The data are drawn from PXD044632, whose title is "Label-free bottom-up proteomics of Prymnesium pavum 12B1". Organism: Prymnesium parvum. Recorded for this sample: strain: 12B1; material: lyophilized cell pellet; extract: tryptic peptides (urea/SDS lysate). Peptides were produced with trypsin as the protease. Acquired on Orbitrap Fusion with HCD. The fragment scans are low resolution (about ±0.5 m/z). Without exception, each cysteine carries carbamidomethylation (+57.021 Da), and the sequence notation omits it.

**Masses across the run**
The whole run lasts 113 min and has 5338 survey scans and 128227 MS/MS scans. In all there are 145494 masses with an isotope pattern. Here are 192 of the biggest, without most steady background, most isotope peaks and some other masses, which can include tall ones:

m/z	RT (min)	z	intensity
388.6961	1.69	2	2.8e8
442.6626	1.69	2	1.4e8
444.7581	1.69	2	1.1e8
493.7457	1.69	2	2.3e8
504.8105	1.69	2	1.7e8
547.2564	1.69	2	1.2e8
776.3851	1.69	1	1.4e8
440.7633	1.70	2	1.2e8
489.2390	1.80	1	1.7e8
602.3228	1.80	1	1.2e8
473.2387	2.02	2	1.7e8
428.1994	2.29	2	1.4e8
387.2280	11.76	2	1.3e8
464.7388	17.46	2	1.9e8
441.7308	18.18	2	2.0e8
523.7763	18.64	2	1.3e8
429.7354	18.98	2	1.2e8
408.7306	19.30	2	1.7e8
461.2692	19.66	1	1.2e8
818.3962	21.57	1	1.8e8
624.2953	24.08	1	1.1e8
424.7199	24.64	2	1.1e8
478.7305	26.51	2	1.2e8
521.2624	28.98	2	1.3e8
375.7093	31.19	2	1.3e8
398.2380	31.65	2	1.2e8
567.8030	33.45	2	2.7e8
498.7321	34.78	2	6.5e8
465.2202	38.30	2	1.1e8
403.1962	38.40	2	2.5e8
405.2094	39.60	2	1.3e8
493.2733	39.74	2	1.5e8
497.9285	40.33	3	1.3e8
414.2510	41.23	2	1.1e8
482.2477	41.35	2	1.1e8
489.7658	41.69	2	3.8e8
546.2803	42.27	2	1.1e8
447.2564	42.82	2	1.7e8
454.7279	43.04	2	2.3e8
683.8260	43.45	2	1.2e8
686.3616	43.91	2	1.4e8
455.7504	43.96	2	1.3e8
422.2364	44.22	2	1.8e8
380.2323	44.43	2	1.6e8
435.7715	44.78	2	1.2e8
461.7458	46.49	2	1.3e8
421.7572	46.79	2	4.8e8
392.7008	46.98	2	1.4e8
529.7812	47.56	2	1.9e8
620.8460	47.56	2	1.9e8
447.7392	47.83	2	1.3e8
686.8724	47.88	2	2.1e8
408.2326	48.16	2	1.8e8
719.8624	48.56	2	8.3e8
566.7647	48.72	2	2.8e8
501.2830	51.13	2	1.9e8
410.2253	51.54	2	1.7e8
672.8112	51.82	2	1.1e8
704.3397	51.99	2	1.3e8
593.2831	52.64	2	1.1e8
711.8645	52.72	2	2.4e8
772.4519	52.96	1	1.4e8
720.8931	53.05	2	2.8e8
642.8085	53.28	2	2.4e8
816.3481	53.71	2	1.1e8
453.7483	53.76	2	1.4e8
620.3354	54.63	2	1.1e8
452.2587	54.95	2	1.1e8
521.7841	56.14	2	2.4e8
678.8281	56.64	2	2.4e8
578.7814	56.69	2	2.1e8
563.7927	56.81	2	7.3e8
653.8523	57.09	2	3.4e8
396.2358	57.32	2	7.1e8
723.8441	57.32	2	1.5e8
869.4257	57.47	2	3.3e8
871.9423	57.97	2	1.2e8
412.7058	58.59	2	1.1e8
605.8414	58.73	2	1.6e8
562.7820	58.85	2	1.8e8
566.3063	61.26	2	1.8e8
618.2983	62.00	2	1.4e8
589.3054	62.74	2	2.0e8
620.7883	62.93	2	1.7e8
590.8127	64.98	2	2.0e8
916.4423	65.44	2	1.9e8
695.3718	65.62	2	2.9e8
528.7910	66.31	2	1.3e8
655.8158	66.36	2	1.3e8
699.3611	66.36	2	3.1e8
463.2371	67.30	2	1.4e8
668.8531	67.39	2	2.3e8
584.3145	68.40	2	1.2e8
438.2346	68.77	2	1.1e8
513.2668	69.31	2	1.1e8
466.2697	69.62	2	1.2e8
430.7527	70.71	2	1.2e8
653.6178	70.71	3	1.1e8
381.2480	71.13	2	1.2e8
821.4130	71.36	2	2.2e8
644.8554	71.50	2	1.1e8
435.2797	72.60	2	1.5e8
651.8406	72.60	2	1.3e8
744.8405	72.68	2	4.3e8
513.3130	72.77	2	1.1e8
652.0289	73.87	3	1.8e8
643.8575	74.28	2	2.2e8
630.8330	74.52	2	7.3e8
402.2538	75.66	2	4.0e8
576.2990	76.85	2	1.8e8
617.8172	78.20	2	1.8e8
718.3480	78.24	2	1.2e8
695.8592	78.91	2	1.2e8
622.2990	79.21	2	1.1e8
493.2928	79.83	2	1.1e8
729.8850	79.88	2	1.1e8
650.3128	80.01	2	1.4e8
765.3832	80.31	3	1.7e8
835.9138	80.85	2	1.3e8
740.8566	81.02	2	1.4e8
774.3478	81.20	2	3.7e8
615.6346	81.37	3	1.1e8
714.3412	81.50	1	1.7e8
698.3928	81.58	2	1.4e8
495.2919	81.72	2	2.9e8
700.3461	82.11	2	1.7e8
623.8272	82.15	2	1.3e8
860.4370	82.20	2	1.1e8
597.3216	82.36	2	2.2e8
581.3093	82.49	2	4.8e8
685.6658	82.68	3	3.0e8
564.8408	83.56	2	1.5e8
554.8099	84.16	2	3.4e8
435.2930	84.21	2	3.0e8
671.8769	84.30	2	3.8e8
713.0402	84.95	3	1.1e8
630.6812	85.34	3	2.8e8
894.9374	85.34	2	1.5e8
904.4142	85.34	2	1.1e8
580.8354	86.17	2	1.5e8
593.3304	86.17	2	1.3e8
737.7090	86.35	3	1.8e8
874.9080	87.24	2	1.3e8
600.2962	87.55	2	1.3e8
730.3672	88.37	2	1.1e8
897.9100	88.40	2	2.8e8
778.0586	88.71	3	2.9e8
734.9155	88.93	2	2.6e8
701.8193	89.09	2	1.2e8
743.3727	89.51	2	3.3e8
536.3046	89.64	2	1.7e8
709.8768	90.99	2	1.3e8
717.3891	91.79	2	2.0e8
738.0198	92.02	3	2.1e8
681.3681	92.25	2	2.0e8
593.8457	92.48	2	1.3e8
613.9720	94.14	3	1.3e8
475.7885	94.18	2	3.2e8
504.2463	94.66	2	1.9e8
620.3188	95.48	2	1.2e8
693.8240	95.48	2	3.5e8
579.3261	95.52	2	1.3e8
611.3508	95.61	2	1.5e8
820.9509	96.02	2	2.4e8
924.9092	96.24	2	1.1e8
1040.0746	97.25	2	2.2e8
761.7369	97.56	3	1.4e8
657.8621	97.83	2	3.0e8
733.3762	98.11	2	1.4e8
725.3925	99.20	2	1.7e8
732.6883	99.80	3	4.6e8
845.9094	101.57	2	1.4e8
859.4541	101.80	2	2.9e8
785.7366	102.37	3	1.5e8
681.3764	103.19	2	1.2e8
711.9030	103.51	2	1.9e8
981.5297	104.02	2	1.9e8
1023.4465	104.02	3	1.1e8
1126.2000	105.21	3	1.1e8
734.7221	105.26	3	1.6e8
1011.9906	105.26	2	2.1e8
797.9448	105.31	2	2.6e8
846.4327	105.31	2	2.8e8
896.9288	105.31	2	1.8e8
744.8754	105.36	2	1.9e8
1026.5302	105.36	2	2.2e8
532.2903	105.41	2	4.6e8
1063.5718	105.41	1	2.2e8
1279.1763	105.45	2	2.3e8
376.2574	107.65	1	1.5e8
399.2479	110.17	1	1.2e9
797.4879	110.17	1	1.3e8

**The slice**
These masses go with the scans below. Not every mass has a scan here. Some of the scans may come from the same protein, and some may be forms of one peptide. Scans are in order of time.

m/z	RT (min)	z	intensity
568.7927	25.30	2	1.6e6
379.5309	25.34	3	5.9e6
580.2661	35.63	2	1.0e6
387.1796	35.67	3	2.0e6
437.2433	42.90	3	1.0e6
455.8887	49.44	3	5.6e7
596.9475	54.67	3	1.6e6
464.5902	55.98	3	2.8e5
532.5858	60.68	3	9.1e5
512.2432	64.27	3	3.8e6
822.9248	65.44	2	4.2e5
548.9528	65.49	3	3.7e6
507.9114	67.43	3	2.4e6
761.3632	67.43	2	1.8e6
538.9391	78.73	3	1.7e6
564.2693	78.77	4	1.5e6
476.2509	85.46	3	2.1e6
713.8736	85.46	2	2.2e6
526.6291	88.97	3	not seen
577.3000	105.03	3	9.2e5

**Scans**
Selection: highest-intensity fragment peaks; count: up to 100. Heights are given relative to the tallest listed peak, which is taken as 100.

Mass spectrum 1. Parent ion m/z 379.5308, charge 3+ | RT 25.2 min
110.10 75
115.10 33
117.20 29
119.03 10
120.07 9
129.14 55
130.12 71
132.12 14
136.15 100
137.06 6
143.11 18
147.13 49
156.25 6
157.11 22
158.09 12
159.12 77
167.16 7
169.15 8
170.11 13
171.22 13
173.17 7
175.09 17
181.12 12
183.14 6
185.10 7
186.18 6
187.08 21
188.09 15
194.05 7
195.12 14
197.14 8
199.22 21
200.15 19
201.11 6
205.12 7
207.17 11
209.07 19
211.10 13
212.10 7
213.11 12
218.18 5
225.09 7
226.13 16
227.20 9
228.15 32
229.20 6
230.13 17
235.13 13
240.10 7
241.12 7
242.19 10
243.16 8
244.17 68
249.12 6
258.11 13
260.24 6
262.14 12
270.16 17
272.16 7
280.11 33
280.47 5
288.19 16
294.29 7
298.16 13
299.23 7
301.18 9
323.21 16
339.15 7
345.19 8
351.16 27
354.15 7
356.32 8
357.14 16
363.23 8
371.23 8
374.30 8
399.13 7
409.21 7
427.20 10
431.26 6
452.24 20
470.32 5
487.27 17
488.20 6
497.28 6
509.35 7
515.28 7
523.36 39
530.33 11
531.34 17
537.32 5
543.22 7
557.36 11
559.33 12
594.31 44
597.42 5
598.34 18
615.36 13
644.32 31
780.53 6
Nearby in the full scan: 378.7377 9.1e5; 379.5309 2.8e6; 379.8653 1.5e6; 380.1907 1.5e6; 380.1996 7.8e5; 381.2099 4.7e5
Peak labels:
| m/z | ion |
|---|---|
| 147.13 | y1 +K |
| 244.17 | y2 +P |
| 452.24 | y4 +AH |
| 523.36 | y5 +A |
| 262.14 | y5++ |
| 594.31 | y6 +A |
| 780.53 | y7 +W |
| 228.15 | b2 +VQ |
| 357.14 | b3 +E |
| 543.22 | b4 +W |
| 129.14 | y1-H2O |
| 130.12 | y1-NH3 |
| 226.13 | y2-H2O |
| 363.23 | y3-H2O |
| 211.10 | b2-NH3 |
| 339.15 | b3-H2O |
| 110.10 | immonium H |
| 159.12 | immonium W |
Possible identities:
* VQEWAAAHPK [99%]

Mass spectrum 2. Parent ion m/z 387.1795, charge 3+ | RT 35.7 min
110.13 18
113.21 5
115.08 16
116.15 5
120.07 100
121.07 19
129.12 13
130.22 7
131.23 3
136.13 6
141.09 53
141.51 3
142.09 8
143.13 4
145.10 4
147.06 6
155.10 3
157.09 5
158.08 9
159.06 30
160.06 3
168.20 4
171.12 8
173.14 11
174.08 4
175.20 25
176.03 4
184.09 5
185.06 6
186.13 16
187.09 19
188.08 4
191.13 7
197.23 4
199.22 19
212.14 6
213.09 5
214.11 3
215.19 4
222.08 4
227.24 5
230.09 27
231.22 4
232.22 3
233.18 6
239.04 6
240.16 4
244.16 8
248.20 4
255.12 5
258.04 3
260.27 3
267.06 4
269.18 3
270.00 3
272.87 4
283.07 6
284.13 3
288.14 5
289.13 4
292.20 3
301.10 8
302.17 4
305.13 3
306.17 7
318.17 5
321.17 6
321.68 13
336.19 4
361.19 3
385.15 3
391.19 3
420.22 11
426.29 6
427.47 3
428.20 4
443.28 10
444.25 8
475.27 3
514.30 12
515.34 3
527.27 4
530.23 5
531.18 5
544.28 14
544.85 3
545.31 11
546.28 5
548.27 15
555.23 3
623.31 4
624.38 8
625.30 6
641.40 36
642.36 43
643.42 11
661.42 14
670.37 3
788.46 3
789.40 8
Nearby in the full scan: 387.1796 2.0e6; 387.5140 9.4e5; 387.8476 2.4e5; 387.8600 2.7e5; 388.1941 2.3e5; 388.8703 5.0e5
Peak labels:
| m/z | ion |
|---|---|
| 175.20 | y1 +R |
| 306.17 | y2 +M |
| 443.28 | y3 +H |
| 544.28 | y4 +T |
| 641.40 | y5 +P |
| 788.46 | y6 +F |
| 187.09 | b2 +AD |
| 244.16 | b3 +G |
| 301.10 | b4 +G |
| 158.08 | y1-NH3 |
| 624.38 | y5-NH3 |
| 159.06 | a2 |
| 110.13 | immonium H |
| 120.07 | immonium F |
Possible identities:
* ADGGAFPTHMR [99%]

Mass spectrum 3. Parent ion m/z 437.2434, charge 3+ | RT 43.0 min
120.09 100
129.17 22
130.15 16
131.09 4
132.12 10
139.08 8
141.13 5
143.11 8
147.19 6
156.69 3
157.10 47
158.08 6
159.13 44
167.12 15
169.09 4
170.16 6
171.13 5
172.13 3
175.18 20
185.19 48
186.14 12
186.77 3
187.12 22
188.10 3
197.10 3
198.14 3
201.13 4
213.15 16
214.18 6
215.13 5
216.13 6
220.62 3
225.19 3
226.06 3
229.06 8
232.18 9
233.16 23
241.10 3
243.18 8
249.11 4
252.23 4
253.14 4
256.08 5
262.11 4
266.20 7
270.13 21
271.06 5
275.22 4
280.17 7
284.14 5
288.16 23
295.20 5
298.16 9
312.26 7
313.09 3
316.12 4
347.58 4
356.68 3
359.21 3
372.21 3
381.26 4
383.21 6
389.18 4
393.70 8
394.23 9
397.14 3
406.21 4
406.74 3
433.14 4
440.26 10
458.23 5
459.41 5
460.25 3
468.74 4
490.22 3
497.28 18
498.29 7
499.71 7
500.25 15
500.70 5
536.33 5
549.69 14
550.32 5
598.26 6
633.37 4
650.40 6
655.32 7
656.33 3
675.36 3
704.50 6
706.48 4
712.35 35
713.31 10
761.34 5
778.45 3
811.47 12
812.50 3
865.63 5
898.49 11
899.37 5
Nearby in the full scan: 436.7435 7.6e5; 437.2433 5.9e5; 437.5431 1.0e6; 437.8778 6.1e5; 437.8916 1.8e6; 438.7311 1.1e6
Peak labels:
| m/z | ion |
|---|---|
| 175.18 | y1 +R |
| 232.18 | y2 +G |
| 201.13 | b2 +AE |
| 157.10 | y1-H2O |
| 712.35 | b9 or y8 |
| 811.47 | y9 or b10 |
Possible identities:
* AEVGAAVGGVPLGGR [90%]

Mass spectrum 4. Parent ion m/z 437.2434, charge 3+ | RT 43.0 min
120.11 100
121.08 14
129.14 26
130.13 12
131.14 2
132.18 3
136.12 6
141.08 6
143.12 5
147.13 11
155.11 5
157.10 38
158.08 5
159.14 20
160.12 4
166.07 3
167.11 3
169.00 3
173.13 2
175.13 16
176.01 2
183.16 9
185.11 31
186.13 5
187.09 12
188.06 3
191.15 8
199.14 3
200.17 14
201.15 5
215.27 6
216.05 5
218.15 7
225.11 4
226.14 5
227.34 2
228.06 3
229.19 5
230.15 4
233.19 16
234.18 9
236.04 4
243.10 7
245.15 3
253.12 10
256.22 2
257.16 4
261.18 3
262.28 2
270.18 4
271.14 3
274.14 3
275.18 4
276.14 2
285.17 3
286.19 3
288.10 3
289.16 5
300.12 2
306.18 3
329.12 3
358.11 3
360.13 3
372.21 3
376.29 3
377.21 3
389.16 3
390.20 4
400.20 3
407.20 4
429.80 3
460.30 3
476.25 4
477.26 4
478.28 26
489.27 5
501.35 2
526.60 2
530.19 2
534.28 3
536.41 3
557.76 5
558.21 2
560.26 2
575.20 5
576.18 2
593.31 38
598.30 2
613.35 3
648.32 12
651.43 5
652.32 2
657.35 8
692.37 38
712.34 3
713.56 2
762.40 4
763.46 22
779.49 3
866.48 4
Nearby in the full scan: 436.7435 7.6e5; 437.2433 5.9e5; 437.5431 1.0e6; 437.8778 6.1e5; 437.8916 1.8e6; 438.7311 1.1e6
Peak labels:
| m/z | ion |
|---|---|
| 175.13 | y1 +R |
| 289.16 | y3 +GG |
| 157.10 | y1-H2O |
| 183.16 | b2-H2O |
Possible identities:
* AEVGAAVGGVPLGGR [45%]
* EGGRPRAPRASR [15%]
* something else [40%]
Different peptides fit this precursor.

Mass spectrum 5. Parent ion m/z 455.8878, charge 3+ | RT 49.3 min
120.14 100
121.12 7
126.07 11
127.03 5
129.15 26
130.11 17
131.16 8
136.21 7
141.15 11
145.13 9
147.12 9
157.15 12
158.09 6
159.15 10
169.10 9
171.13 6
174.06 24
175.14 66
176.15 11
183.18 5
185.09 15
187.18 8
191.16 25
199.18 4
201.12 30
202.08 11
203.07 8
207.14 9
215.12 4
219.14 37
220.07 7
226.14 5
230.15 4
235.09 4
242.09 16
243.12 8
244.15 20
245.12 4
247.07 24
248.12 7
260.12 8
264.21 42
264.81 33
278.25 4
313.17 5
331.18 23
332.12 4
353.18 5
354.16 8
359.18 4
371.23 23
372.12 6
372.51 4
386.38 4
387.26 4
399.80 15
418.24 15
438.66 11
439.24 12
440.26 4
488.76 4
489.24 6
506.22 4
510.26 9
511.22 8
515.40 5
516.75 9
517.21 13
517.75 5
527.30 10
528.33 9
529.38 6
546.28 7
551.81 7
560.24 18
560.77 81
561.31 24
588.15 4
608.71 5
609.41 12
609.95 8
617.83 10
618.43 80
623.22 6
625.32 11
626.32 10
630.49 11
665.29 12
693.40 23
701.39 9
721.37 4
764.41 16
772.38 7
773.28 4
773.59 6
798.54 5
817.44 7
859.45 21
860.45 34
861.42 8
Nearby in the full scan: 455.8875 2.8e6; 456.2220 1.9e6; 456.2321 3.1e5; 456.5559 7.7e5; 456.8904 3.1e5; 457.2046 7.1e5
Peak labels:
| m/z | ion |
|---|---|
| 175.14 | y1 +R |
| 331.18 | y2 +R |
| 201.12 | b2 +IS |
| 693.40 | b7 |
| 260.12 | a3 |
| 439.24 | y8++ or b9++ |
Possible identities:
* ISSNSM(ox)GSPSARR [50%]
* MAGWRVRCSSR [15%]
* something else [35%]
Different peptides fit this precursor.

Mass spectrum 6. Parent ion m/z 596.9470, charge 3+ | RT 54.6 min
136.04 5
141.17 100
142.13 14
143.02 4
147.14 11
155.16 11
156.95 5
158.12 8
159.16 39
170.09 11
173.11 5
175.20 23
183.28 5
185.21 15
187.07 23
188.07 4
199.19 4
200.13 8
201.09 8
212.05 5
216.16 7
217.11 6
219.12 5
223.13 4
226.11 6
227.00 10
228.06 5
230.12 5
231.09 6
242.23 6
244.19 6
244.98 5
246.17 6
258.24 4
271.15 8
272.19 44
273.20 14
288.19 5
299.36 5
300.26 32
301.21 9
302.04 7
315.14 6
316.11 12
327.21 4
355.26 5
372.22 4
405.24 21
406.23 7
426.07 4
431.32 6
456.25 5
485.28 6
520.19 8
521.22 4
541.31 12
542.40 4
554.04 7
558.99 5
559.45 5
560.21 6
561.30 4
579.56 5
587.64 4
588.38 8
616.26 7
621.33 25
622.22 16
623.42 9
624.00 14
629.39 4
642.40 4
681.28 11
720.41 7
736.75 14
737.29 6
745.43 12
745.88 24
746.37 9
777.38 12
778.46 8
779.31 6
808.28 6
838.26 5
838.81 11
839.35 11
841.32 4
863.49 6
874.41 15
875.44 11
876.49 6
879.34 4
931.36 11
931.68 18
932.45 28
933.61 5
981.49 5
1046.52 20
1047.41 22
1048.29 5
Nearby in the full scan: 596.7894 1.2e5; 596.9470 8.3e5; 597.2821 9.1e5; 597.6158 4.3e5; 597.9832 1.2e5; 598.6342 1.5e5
Peak labels:
| m/z | ion |
|---|---|
| 175.20 | y1 +R |
| 405.24 | y3 +TE |
| 520.19 | y4 +D |
| 621.33 | y5 +T |
| 720.41 | y6 +V |
| 777.38 | y7 +G |
| 874.41 | y8 +P |
| 931.36 | y9 +G |
| 1046.52 | y10 +D |
| 681.28 | y13++ +DAK |
| 745.43 | y14++ +E |
| 838.81 | y15++ +W |
| 300.26 | b2 +LW |
| 158.12 | y1-NH3 |
| 272.19 | a2 |
| 159.16 | immonium W |
| 406.23 | y3 isotope |
| 778.46 | y7 isotope |
Possible identities:
* LWEDAKDGPGVTDTER [99%]

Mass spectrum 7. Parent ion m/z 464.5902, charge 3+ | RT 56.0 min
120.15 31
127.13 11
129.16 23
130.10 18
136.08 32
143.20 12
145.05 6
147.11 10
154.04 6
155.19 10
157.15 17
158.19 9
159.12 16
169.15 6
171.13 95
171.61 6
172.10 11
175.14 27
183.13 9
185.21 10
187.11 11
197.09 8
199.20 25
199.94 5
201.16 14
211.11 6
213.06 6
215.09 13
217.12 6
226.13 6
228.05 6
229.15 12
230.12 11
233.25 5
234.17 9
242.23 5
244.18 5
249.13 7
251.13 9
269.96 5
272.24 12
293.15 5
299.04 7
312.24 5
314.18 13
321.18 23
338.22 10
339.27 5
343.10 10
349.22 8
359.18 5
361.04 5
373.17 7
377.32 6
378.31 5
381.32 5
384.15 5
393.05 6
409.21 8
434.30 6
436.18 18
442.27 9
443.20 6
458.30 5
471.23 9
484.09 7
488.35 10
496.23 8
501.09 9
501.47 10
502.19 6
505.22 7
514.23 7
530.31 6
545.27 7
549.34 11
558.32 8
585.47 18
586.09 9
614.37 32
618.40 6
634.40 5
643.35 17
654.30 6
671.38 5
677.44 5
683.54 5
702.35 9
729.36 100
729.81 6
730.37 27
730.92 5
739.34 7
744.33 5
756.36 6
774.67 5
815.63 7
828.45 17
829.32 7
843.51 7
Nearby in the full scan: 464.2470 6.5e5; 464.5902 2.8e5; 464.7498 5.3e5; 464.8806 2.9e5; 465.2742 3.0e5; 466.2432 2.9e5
Peak labels:
| m/z | ion |
|---|---|
| 175.14 | y1 +R |
| 436.18 | y4 +SSS |
| 549.34 | y5 +L |
| 677.44 | y6 +Q |
| 377.32 | b3 +KFT |
| 505.22 | b4 +Q |
| 618.40 | b5 +L |
| 843.51 | b7 +PQ |
| 157.15 | y1-H2O |
| 488.35 | b4-NH3 |
| 120.15 | immonium F |
Possible identities:
* KFTQLPQLSSSR [99%]

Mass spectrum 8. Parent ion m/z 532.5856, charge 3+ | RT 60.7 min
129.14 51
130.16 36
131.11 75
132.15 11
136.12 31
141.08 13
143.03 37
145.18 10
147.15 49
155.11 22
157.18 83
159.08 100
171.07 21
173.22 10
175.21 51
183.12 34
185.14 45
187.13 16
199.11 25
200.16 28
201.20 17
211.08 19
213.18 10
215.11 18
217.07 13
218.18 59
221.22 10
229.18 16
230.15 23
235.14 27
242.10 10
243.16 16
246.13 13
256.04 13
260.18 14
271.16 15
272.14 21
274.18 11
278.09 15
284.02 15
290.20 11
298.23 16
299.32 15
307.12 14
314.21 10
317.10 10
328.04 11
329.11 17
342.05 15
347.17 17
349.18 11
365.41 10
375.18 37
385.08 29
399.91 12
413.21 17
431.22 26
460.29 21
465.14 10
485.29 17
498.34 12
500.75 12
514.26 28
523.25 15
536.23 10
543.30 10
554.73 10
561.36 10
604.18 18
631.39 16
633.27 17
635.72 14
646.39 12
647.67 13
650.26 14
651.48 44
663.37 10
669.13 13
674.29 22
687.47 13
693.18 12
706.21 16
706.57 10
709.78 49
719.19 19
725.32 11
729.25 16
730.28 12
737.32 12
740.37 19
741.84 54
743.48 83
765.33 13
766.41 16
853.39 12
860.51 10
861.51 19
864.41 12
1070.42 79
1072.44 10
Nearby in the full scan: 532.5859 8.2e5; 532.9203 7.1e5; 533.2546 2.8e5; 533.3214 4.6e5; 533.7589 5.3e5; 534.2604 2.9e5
Peak labels:
| m/z | ion |
|---|---|
| 147.15 | y1 +K |
| 218.18 | y2 +A |
| 347.17 | y3 +E |
| 460.29 | y4 +L |
| 646.39 | y5 +W |
| 743.48 | y6 +P |
| 1070.42 | y9 +PDD |
| 706.57 | y12++ +GM(ox)H |
| 741.84 | y13++ +A |
| 185.14 | b2 +LA |
| 242.10 | b3 +G |
| 853.39 | b8 |
| 725.32 | b13++ |
| 129.14 | y1-H2O |
| 200.16 | y2-H2O |
| 157.18 | a2 |
| 159.08 | immonium W |
Possible identities:
* LAGM(ox)HPDDPWLEAK [99%]

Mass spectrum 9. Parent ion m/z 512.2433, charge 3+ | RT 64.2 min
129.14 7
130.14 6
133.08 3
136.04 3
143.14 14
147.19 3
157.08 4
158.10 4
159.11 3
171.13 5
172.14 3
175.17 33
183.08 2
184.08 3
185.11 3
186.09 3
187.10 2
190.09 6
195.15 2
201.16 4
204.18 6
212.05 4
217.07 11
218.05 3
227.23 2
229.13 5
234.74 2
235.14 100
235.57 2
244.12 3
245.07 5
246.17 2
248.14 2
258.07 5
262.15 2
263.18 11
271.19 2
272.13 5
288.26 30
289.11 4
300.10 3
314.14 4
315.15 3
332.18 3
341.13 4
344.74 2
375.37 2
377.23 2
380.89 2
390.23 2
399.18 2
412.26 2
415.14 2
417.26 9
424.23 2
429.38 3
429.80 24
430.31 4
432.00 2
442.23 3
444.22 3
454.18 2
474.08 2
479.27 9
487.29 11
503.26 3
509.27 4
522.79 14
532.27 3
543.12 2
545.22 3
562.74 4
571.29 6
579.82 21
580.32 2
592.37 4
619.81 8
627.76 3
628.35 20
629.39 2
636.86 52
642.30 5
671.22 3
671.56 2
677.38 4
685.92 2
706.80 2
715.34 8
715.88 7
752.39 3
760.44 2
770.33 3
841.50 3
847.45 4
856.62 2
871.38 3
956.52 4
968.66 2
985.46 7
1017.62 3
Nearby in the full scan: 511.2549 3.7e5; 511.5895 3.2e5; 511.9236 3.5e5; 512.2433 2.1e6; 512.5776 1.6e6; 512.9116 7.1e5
Peak labels:
| m/z | ion |
|---|---|
| 175.17 | y1 +R |
| 288.26 | y2 +L |
| 417.26 | y3 +E |
| 532.27 | y4 +D |
| 429.80 | y7++ +AVR |
| 487.29 | y8++ +D |
| 522.79 | y9++ +A |
| 579.82 | y10++ +N |
| 636.86 | y11++ +N |
| 263.18 | b2 +DF |
| 377.23 | b3 +N |
| 677.38 | b6 +NAD |
| 847.45 | b8 +AV |
| 235.14 | a2 |
Possible identities:
* DFNNADAVRDELR [99%]

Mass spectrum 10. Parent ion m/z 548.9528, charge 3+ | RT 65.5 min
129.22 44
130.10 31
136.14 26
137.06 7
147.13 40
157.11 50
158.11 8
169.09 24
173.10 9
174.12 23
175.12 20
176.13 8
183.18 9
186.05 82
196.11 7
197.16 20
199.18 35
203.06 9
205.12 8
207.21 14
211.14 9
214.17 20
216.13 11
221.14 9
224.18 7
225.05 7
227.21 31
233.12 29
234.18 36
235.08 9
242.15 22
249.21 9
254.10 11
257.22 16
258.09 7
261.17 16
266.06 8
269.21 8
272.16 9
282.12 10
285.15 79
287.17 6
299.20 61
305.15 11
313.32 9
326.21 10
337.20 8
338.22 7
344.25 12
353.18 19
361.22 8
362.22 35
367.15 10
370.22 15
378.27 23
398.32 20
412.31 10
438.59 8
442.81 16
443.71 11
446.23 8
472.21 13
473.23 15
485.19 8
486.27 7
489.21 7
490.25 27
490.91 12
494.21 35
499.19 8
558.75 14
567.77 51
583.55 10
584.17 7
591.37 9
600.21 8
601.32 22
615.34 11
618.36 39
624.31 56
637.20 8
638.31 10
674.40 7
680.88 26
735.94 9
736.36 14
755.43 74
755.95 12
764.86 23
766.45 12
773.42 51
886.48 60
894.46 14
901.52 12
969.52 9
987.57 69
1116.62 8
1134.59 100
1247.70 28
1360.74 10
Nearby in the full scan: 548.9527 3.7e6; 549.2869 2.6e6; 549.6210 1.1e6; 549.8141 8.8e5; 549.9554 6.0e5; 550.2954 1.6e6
Peak labels:
| m/z | ion |
|---|---|
| 147.13 | y1 +K |
| 234.18 | y2 +S |
| 305.15 | y3 +A |
| 362.22 | y4 +G |
| 490.25 | y5 +Q |
| 618.36 | y6 +Q |
| 755.43 | y7 +H |
| 378.27 | y7++ |
| 886.48 | y8 +M |
| 987.57 | y9 +T |
| 494.21 | y9++ |
| 1134.59 | y10 +F |
| 567.77 | y10++ |
| 1247.70 | y11 +L |
| 624.31 | y11++ |
| 1360.74 | y12 +L |
| 680.88 | y12++ |
| 773.42 | y14++ +GQ |
| 157.11 | b2 +VG |
| 285.15 | b3 +Q |
| 398.32 | b4 +L |
| 216.13 | y2-H2O |
| 287.17 | y3-H2O |
| 344.25 | y4-H2O |
| 473.23 | y5-NH3 |
| 601.32 | y6-NH3 |
| 969.52 | y9-H2O |
| 1116.62 | y10-H2O |
| 257.22 | a3 |
| 129.22 | a2 or y1-H2O |
Possible identities:
* VGQLLFTMHQQGASK [99%]

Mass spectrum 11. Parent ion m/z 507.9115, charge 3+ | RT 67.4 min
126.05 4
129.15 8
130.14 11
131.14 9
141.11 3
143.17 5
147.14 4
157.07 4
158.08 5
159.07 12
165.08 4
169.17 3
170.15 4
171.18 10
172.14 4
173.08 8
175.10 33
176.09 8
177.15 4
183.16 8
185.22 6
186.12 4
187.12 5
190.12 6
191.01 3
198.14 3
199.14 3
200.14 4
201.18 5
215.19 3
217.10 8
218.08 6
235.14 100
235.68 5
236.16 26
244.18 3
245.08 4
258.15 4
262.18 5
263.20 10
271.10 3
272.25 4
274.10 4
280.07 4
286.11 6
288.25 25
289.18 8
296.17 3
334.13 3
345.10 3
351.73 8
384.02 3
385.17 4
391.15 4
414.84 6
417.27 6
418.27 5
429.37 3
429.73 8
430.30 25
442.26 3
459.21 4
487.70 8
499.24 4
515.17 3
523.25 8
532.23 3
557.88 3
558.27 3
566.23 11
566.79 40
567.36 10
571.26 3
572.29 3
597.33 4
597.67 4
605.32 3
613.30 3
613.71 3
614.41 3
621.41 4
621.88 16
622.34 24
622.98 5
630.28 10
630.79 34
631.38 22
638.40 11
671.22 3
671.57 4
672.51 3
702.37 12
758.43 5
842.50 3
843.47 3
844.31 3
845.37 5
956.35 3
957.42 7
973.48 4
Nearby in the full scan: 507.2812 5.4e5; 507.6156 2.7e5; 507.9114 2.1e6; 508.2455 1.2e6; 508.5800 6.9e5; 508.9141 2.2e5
Peak labels:
| m/z | ion |
|---|---|
| 175.10 | y1 +R |
| 288.25 | y2 +L |
| 417.27 | y3 +E |
| 523.25 | y9++ |
| 566.79 | y10++ +S |
| 630.79 | y11++ +Q |
| 263.20 | b2 +DF |
| 391.15 | b3 +Q |
| 235.14 | a2 |
Possible identities:
* DFQSADAVRDELR [99%]

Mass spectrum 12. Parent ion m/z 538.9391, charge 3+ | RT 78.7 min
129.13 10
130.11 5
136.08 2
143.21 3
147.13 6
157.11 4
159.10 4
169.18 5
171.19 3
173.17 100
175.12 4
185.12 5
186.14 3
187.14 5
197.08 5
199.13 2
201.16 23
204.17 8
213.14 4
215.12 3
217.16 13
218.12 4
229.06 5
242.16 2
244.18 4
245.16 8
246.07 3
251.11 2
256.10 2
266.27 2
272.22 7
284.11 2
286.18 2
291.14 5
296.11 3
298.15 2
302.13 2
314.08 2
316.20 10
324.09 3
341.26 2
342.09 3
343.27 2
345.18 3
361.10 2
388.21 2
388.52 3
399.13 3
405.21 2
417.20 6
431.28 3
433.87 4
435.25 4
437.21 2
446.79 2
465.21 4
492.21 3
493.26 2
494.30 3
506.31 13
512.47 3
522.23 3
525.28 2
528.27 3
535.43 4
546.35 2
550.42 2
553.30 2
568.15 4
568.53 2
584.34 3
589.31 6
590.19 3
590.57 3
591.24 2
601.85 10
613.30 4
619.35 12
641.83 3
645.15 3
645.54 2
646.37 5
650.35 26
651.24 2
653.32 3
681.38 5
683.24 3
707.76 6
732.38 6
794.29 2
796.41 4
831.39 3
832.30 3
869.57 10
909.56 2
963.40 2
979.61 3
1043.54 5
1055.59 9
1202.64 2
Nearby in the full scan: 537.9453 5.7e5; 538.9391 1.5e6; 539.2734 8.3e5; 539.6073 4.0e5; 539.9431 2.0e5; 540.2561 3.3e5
Peak labels:
| m/z | ion |
|---|---|
| 147.13 | y1 +K |
| 204.17 | y2 +G |
| 291.14 | y3 +S |
| 405.21 | y4 +N |
| 506.31 | y5 +T |
| 619.35 | y6 +I |
| 732.38 | y7 +L |
| 869.57 | y8 +H |
| 435.25 | y8++ |
| 1055.59 | y10 +GE |
| 528.27 | y10++ |
| 1202.64 | y11 +F |
| 601.85 | y11++ |
| 650.35 | y12++ +P |
| 201.16 | b2 +SL |
| 316.20 | b3 +D |
| 129.13 | y1-H2O |
| 187.14 | y2-NH3 |
| 388.21 | y4-NH3 |
| 298.15 | b3-H2O |
| 173.17 | a2 |
Possible identities:
* SLDPFGEHLITNSGK [99%]

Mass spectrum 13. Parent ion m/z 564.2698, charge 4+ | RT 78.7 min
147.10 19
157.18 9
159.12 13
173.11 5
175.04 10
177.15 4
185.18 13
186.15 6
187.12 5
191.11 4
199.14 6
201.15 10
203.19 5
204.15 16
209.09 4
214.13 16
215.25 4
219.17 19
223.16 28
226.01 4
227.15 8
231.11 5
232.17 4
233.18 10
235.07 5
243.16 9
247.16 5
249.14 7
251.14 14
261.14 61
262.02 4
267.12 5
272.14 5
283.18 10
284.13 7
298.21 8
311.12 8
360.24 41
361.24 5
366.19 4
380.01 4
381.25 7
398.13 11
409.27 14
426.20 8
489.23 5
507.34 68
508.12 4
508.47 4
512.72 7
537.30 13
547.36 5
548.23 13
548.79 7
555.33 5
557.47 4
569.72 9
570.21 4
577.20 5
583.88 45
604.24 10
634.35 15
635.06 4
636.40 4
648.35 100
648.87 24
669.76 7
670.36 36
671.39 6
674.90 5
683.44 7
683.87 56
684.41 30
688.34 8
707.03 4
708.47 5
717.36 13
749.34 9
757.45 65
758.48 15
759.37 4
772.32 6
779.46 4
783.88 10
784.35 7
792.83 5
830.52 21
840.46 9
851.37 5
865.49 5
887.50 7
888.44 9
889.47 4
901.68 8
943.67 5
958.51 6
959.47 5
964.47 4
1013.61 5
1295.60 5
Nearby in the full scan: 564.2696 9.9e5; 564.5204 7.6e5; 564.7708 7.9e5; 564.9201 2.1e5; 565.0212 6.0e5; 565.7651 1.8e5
Peak labels:
| m/z | ion |
|---|---|
| 147.10 | y1 +K |
| 204.15 | y2 +G |
| 261.14 | y3 +G |
| 360.24 | y4 +V |
| 507.34 | y5 +F |
| 670.36 | y6 +Y |
| 757.45 | y7 +S |
| 888.44 | y8 +M |
| 272.14 | b3 +AAE |
| 409.27 | b4 +H |
| 537.30 | b5 +Q |
| 840.46 | b7 +FR |
| 548.23 | b10++ +PTG |
| 583.88 | b11++ +A |
| 1295.60 | b12 +E |
| 648.35 | b12++ |
| 683.87 | b13++ +A |
| 749.34 | b14++ +M |
| 243.16 | y3-H2O |
| 783.88 | b15-H2O++ |
| 381.25 | a4 |
| 361.24 | y4 isotope |
| 671.39 | y6 isotope |
| 758.48 | y7 isotope |
| 889.47 | y8 isotope |
Possible identities:
* AAEHQFRPTGAEAMSYFVGGK [99%]

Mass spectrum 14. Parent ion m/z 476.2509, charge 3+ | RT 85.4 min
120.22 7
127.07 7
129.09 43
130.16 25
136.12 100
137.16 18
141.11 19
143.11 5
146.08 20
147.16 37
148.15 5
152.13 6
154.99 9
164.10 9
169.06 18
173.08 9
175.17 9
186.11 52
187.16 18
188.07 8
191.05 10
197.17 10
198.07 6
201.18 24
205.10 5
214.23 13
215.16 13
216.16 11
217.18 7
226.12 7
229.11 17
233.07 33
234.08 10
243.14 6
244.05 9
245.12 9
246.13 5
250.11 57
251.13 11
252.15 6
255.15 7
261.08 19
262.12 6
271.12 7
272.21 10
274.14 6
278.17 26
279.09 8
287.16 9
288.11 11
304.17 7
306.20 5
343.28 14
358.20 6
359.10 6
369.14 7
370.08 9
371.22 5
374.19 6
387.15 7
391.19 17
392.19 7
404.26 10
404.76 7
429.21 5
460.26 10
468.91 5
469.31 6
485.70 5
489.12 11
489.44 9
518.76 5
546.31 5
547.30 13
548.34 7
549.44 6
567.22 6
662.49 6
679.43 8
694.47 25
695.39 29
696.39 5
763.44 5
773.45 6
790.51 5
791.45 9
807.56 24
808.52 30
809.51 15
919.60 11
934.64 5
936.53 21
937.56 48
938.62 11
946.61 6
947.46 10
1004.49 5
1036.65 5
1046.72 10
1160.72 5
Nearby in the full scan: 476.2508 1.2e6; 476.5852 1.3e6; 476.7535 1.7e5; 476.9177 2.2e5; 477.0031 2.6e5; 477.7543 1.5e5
Peak labels:
| m/z | ion |
|---|---|
| 147.16 | y1 +K |
| 391.19 | y3 +PF |
| 547.30 | y4 +R |
| 694.47 | y5 +F |
| 807.56 | y6 +L |
| 404.26 | y6++ |
| 936.53 | y7 +E |
| 468.91 | y7++ |
| 278.17 | b2 +NY |
| 1036.65 | b8 |
| 129.09 | y1-H2O |
| 790.51 | y6-NH3 |
| 358.20 | b6-H2O++ |
| 250.11 | a2 |
| 120.22 | immonium F |
| 136.12 | immonium Y |
Possible identities:
* NYNVELFRPFK [99%]

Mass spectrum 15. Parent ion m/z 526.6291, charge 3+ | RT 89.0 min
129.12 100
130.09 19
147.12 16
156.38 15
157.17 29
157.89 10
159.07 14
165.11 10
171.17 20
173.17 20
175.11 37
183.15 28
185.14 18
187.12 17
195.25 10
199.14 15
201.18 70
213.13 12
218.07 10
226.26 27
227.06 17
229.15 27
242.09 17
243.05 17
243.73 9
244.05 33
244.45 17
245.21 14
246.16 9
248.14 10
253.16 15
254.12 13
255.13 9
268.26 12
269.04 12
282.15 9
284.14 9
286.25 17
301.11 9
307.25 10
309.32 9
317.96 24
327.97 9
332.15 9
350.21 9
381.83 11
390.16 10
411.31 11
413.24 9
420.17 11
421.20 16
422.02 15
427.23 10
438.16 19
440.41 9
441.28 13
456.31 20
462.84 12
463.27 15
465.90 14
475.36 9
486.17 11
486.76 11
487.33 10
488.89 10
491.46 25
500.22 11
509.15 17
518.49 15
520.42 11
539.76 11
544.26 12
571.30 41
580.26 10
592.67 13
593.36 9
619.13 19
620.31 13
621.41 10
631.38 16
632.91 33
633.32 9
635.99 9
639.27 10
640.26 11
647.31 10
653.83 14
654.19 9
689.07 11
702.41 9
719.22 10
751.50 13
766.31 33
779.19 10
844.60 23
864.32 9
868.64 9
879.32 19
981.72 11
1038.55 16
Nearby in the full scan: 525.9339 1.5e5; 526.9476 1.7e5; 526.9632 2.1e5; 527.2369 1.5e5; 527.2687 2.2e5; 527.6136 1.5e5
Peak labels:
| m/z | ion |
|---|---|
| 175.11 | y1 +R |
| 500.22 | y4 +LLV |
| 631.38 | y5 +M |
| 844.60 | y7 +NV |
| 981.72 | y8 +H |
| 491.46 | y8++ |
| 1038.55 | y9 +G |
| 632.91 | y11++ +PE |
| 201.18 | b2 +LS |
| 411.31 | b4 +LP |
| 539.76 | b10++ |
| 702.41 | b13++ +LLV |
| 173.17 | a2 |
| 286.25 | a3 |
Possible identities:
* LSLPEGHNVMLLVR [99%]

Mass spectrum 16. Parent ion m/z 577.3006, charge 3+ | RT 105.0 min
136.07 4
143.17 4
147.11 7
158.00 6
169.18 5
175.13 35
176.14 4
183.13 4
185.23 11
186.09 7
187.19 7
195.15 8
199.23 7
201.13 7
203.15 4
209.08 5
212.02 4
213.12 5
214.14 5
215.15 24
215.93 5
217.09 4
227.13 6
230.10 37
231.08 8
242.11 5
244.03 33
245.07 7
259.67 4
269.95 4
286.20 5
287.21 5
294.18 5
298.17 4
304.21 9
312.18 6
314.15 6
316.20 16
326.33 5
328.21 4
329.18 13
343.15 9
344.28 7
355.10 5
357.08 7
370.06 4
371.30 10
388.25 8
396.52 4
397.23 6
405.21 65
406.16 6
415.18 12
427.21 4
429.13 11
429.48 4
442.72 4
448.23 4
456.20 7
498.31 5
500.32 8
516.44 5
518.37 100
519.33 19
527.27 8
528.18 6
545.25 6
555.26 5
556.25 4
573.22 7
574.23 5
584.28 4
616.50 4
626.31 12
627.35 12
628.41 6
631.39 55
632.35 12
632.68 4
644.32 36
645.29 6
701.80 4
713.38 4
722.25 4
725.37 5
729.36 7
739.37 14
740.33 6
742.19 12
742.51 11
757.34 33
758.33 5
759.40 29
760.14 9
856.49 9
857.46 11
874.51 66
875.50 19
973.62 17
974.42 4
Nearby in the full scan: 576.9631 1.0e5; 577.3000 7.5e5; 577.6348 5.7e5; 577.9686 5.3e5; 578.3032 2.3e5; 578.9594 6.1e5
Peak labels:
| m/z | ion |
|---|---|
| 175.13 | y1 +R |
| 304.21 | y2 +E |
| 405.21 | y3 +T |
| 518.37 | y4 +I |
| 631.39 | y5 +L |
| 316.20 | y5++ |
| 759.40 | y6 +Q |
| 874.51 | y7 +D |
| 973.62 | y8 +V |
| 230.10 | b2 +TQ |
| 329.18 | b3 +V |
| 573.22 | b5 +DE |
| 644.32 | b6 +A |
| 757.34 | b7 +L |
| 856.49 | b8 +V |
| 286.20 | y2-H2O |
| 388.25 | y3-NH3 |
| 500.32 | y4-H2O |
| 857.46 | y7-NH3 |
| 213.12 | b2-NH3 |
| 312.18 | b3-NH3 |
| 427.21 | b4-NH3 |
| 555.26 | b5-H2O |
| 626.31 | b6-H2O |
| 627.35 | b6-NH3 |
| 739.37 | b7-H2O |
| 406.16 | y3 isotope |
| 519.33 | y4 isotope |
| 628.41 | b6-NH3 isotope |
| 632.35 | y5 isotope |
| 645.29 | b6 isotope |
| 758.33 | b7 isotope |
| 875.50 | y7 isotope |
| 974.42 | y8 isotope |
Possible identities:
* TQVDEALVDQLITER [99%]

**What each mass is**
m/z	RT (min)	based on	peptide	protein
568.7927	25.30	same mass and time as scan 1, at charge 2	VQEWAAAHPK	Glutathione transferase (A0AB34JK07)
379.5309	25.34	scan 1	VQEWAAAHPK	Glutathione transferase (A0AB34JK07)
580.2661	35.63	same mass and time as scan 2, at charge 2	ADGGAFPTHMR	Cysteinyl-tRNA ligase anticodon binding domain-containing protein (A0AB34J786)
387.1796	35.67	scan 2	ADGGAFPTHMR	Cysteinyl-tRNA ligase anticodon binding domain-containing protein (A0AB34J786)
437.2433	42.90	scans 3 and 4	AEVGAAVGGVPLGGR	L-arabinokinase (A0AB34J1L4)
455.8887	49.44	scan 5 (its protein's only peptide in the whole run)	ISSNSM(ox)GSPSARR (only a guess)	DUF4062 domain-containing protein (A0AB34IHB9), if the peptide is right (rests on one peptide)
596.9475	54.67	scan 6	LWEDAKDGPGVTDTER	Uncharacterized protein (A0AB34INT6)
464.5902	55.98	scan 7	KFTQLPQLSSSR	Peptidase C14 caspase domain-containing protein (A0AB34IBU0)
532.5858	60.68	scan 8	LAGM(ox)HPDDPWLEAK	Glutathione transferase (A0AB34JK07)
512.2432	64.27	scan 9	DFNNADAVRDELR	Cysteinyl-tRNA ligase anticodon binding domain-containing protein (A0AB34J786)
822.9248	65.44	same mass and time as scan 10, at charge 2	VGQLLFTMHQQGASK	Peptidase C14 caspase domain-containing protein (A0AB34IBU0)
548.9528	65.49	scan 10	VGQLLFTMHQQGASK	Peptidase C14 caspase domain-containing protein (A0AB34IBU0)
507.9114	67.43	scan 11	DFQSADAVRDELR	Cysteinyl-tRNA ligase anticodon binding domain-containing protein (A0AB34J786)
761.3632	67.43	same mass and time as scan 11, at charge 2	DFQSADAVRDELR	Cysteinyl-tRNA ligase anticodon binding domain-containing protein (A0AB34J786)
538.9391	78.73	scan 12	SLDPFGEHLITNSGK	Chromatin-remodeling complex ATPase (A0AB34IYG2)
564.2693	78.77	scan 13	AAEHQFRPTGAEAMSYFVGGK	Uncharacterized protein (A0AB34IPZ0)
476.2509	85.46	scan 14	NYNVELFRPFK	Uncharacterized protein (A0AB34IMQ0)
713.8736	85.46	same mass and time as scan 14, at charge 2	NYNVELFRPFK	Uncharacterized protein (A0AB34IMQ0)
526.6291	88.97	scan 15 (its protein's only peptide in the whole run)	LSLPEGHNVMLLVR	Pirin (A0AB34JAP2) (rests on one peptide)
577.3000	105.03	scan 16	TQVDEALVDQLITER	Cysteinyl-tRNA ligase anticodon binding domain-containing protein (A0AB34JGZ5)

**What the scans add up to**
- Scans 1 and 8: 2 peptides of Glutathione transferase (AB1Y20_017366, A0AB34JK07). These scans cover residues 109-122 and 234-243 of its 248 residues.
- Scans 2, 9 and 11: 3 peptides of Cysteinyl-tRNA ligase anticodon binding domain-containing protein (AB1Y20_005677, A0AB34J786). These scans cover residues 145-157, 220-232 and 410-420 of its 547 residues.
- Scans 7 and 10: 2 peptides of Peptidase C14 caspase domain-containing protein (AB1Y20_017127, A0AB34IBU0). These scans cover residues 123-134 and 335-349 of its 379 residues.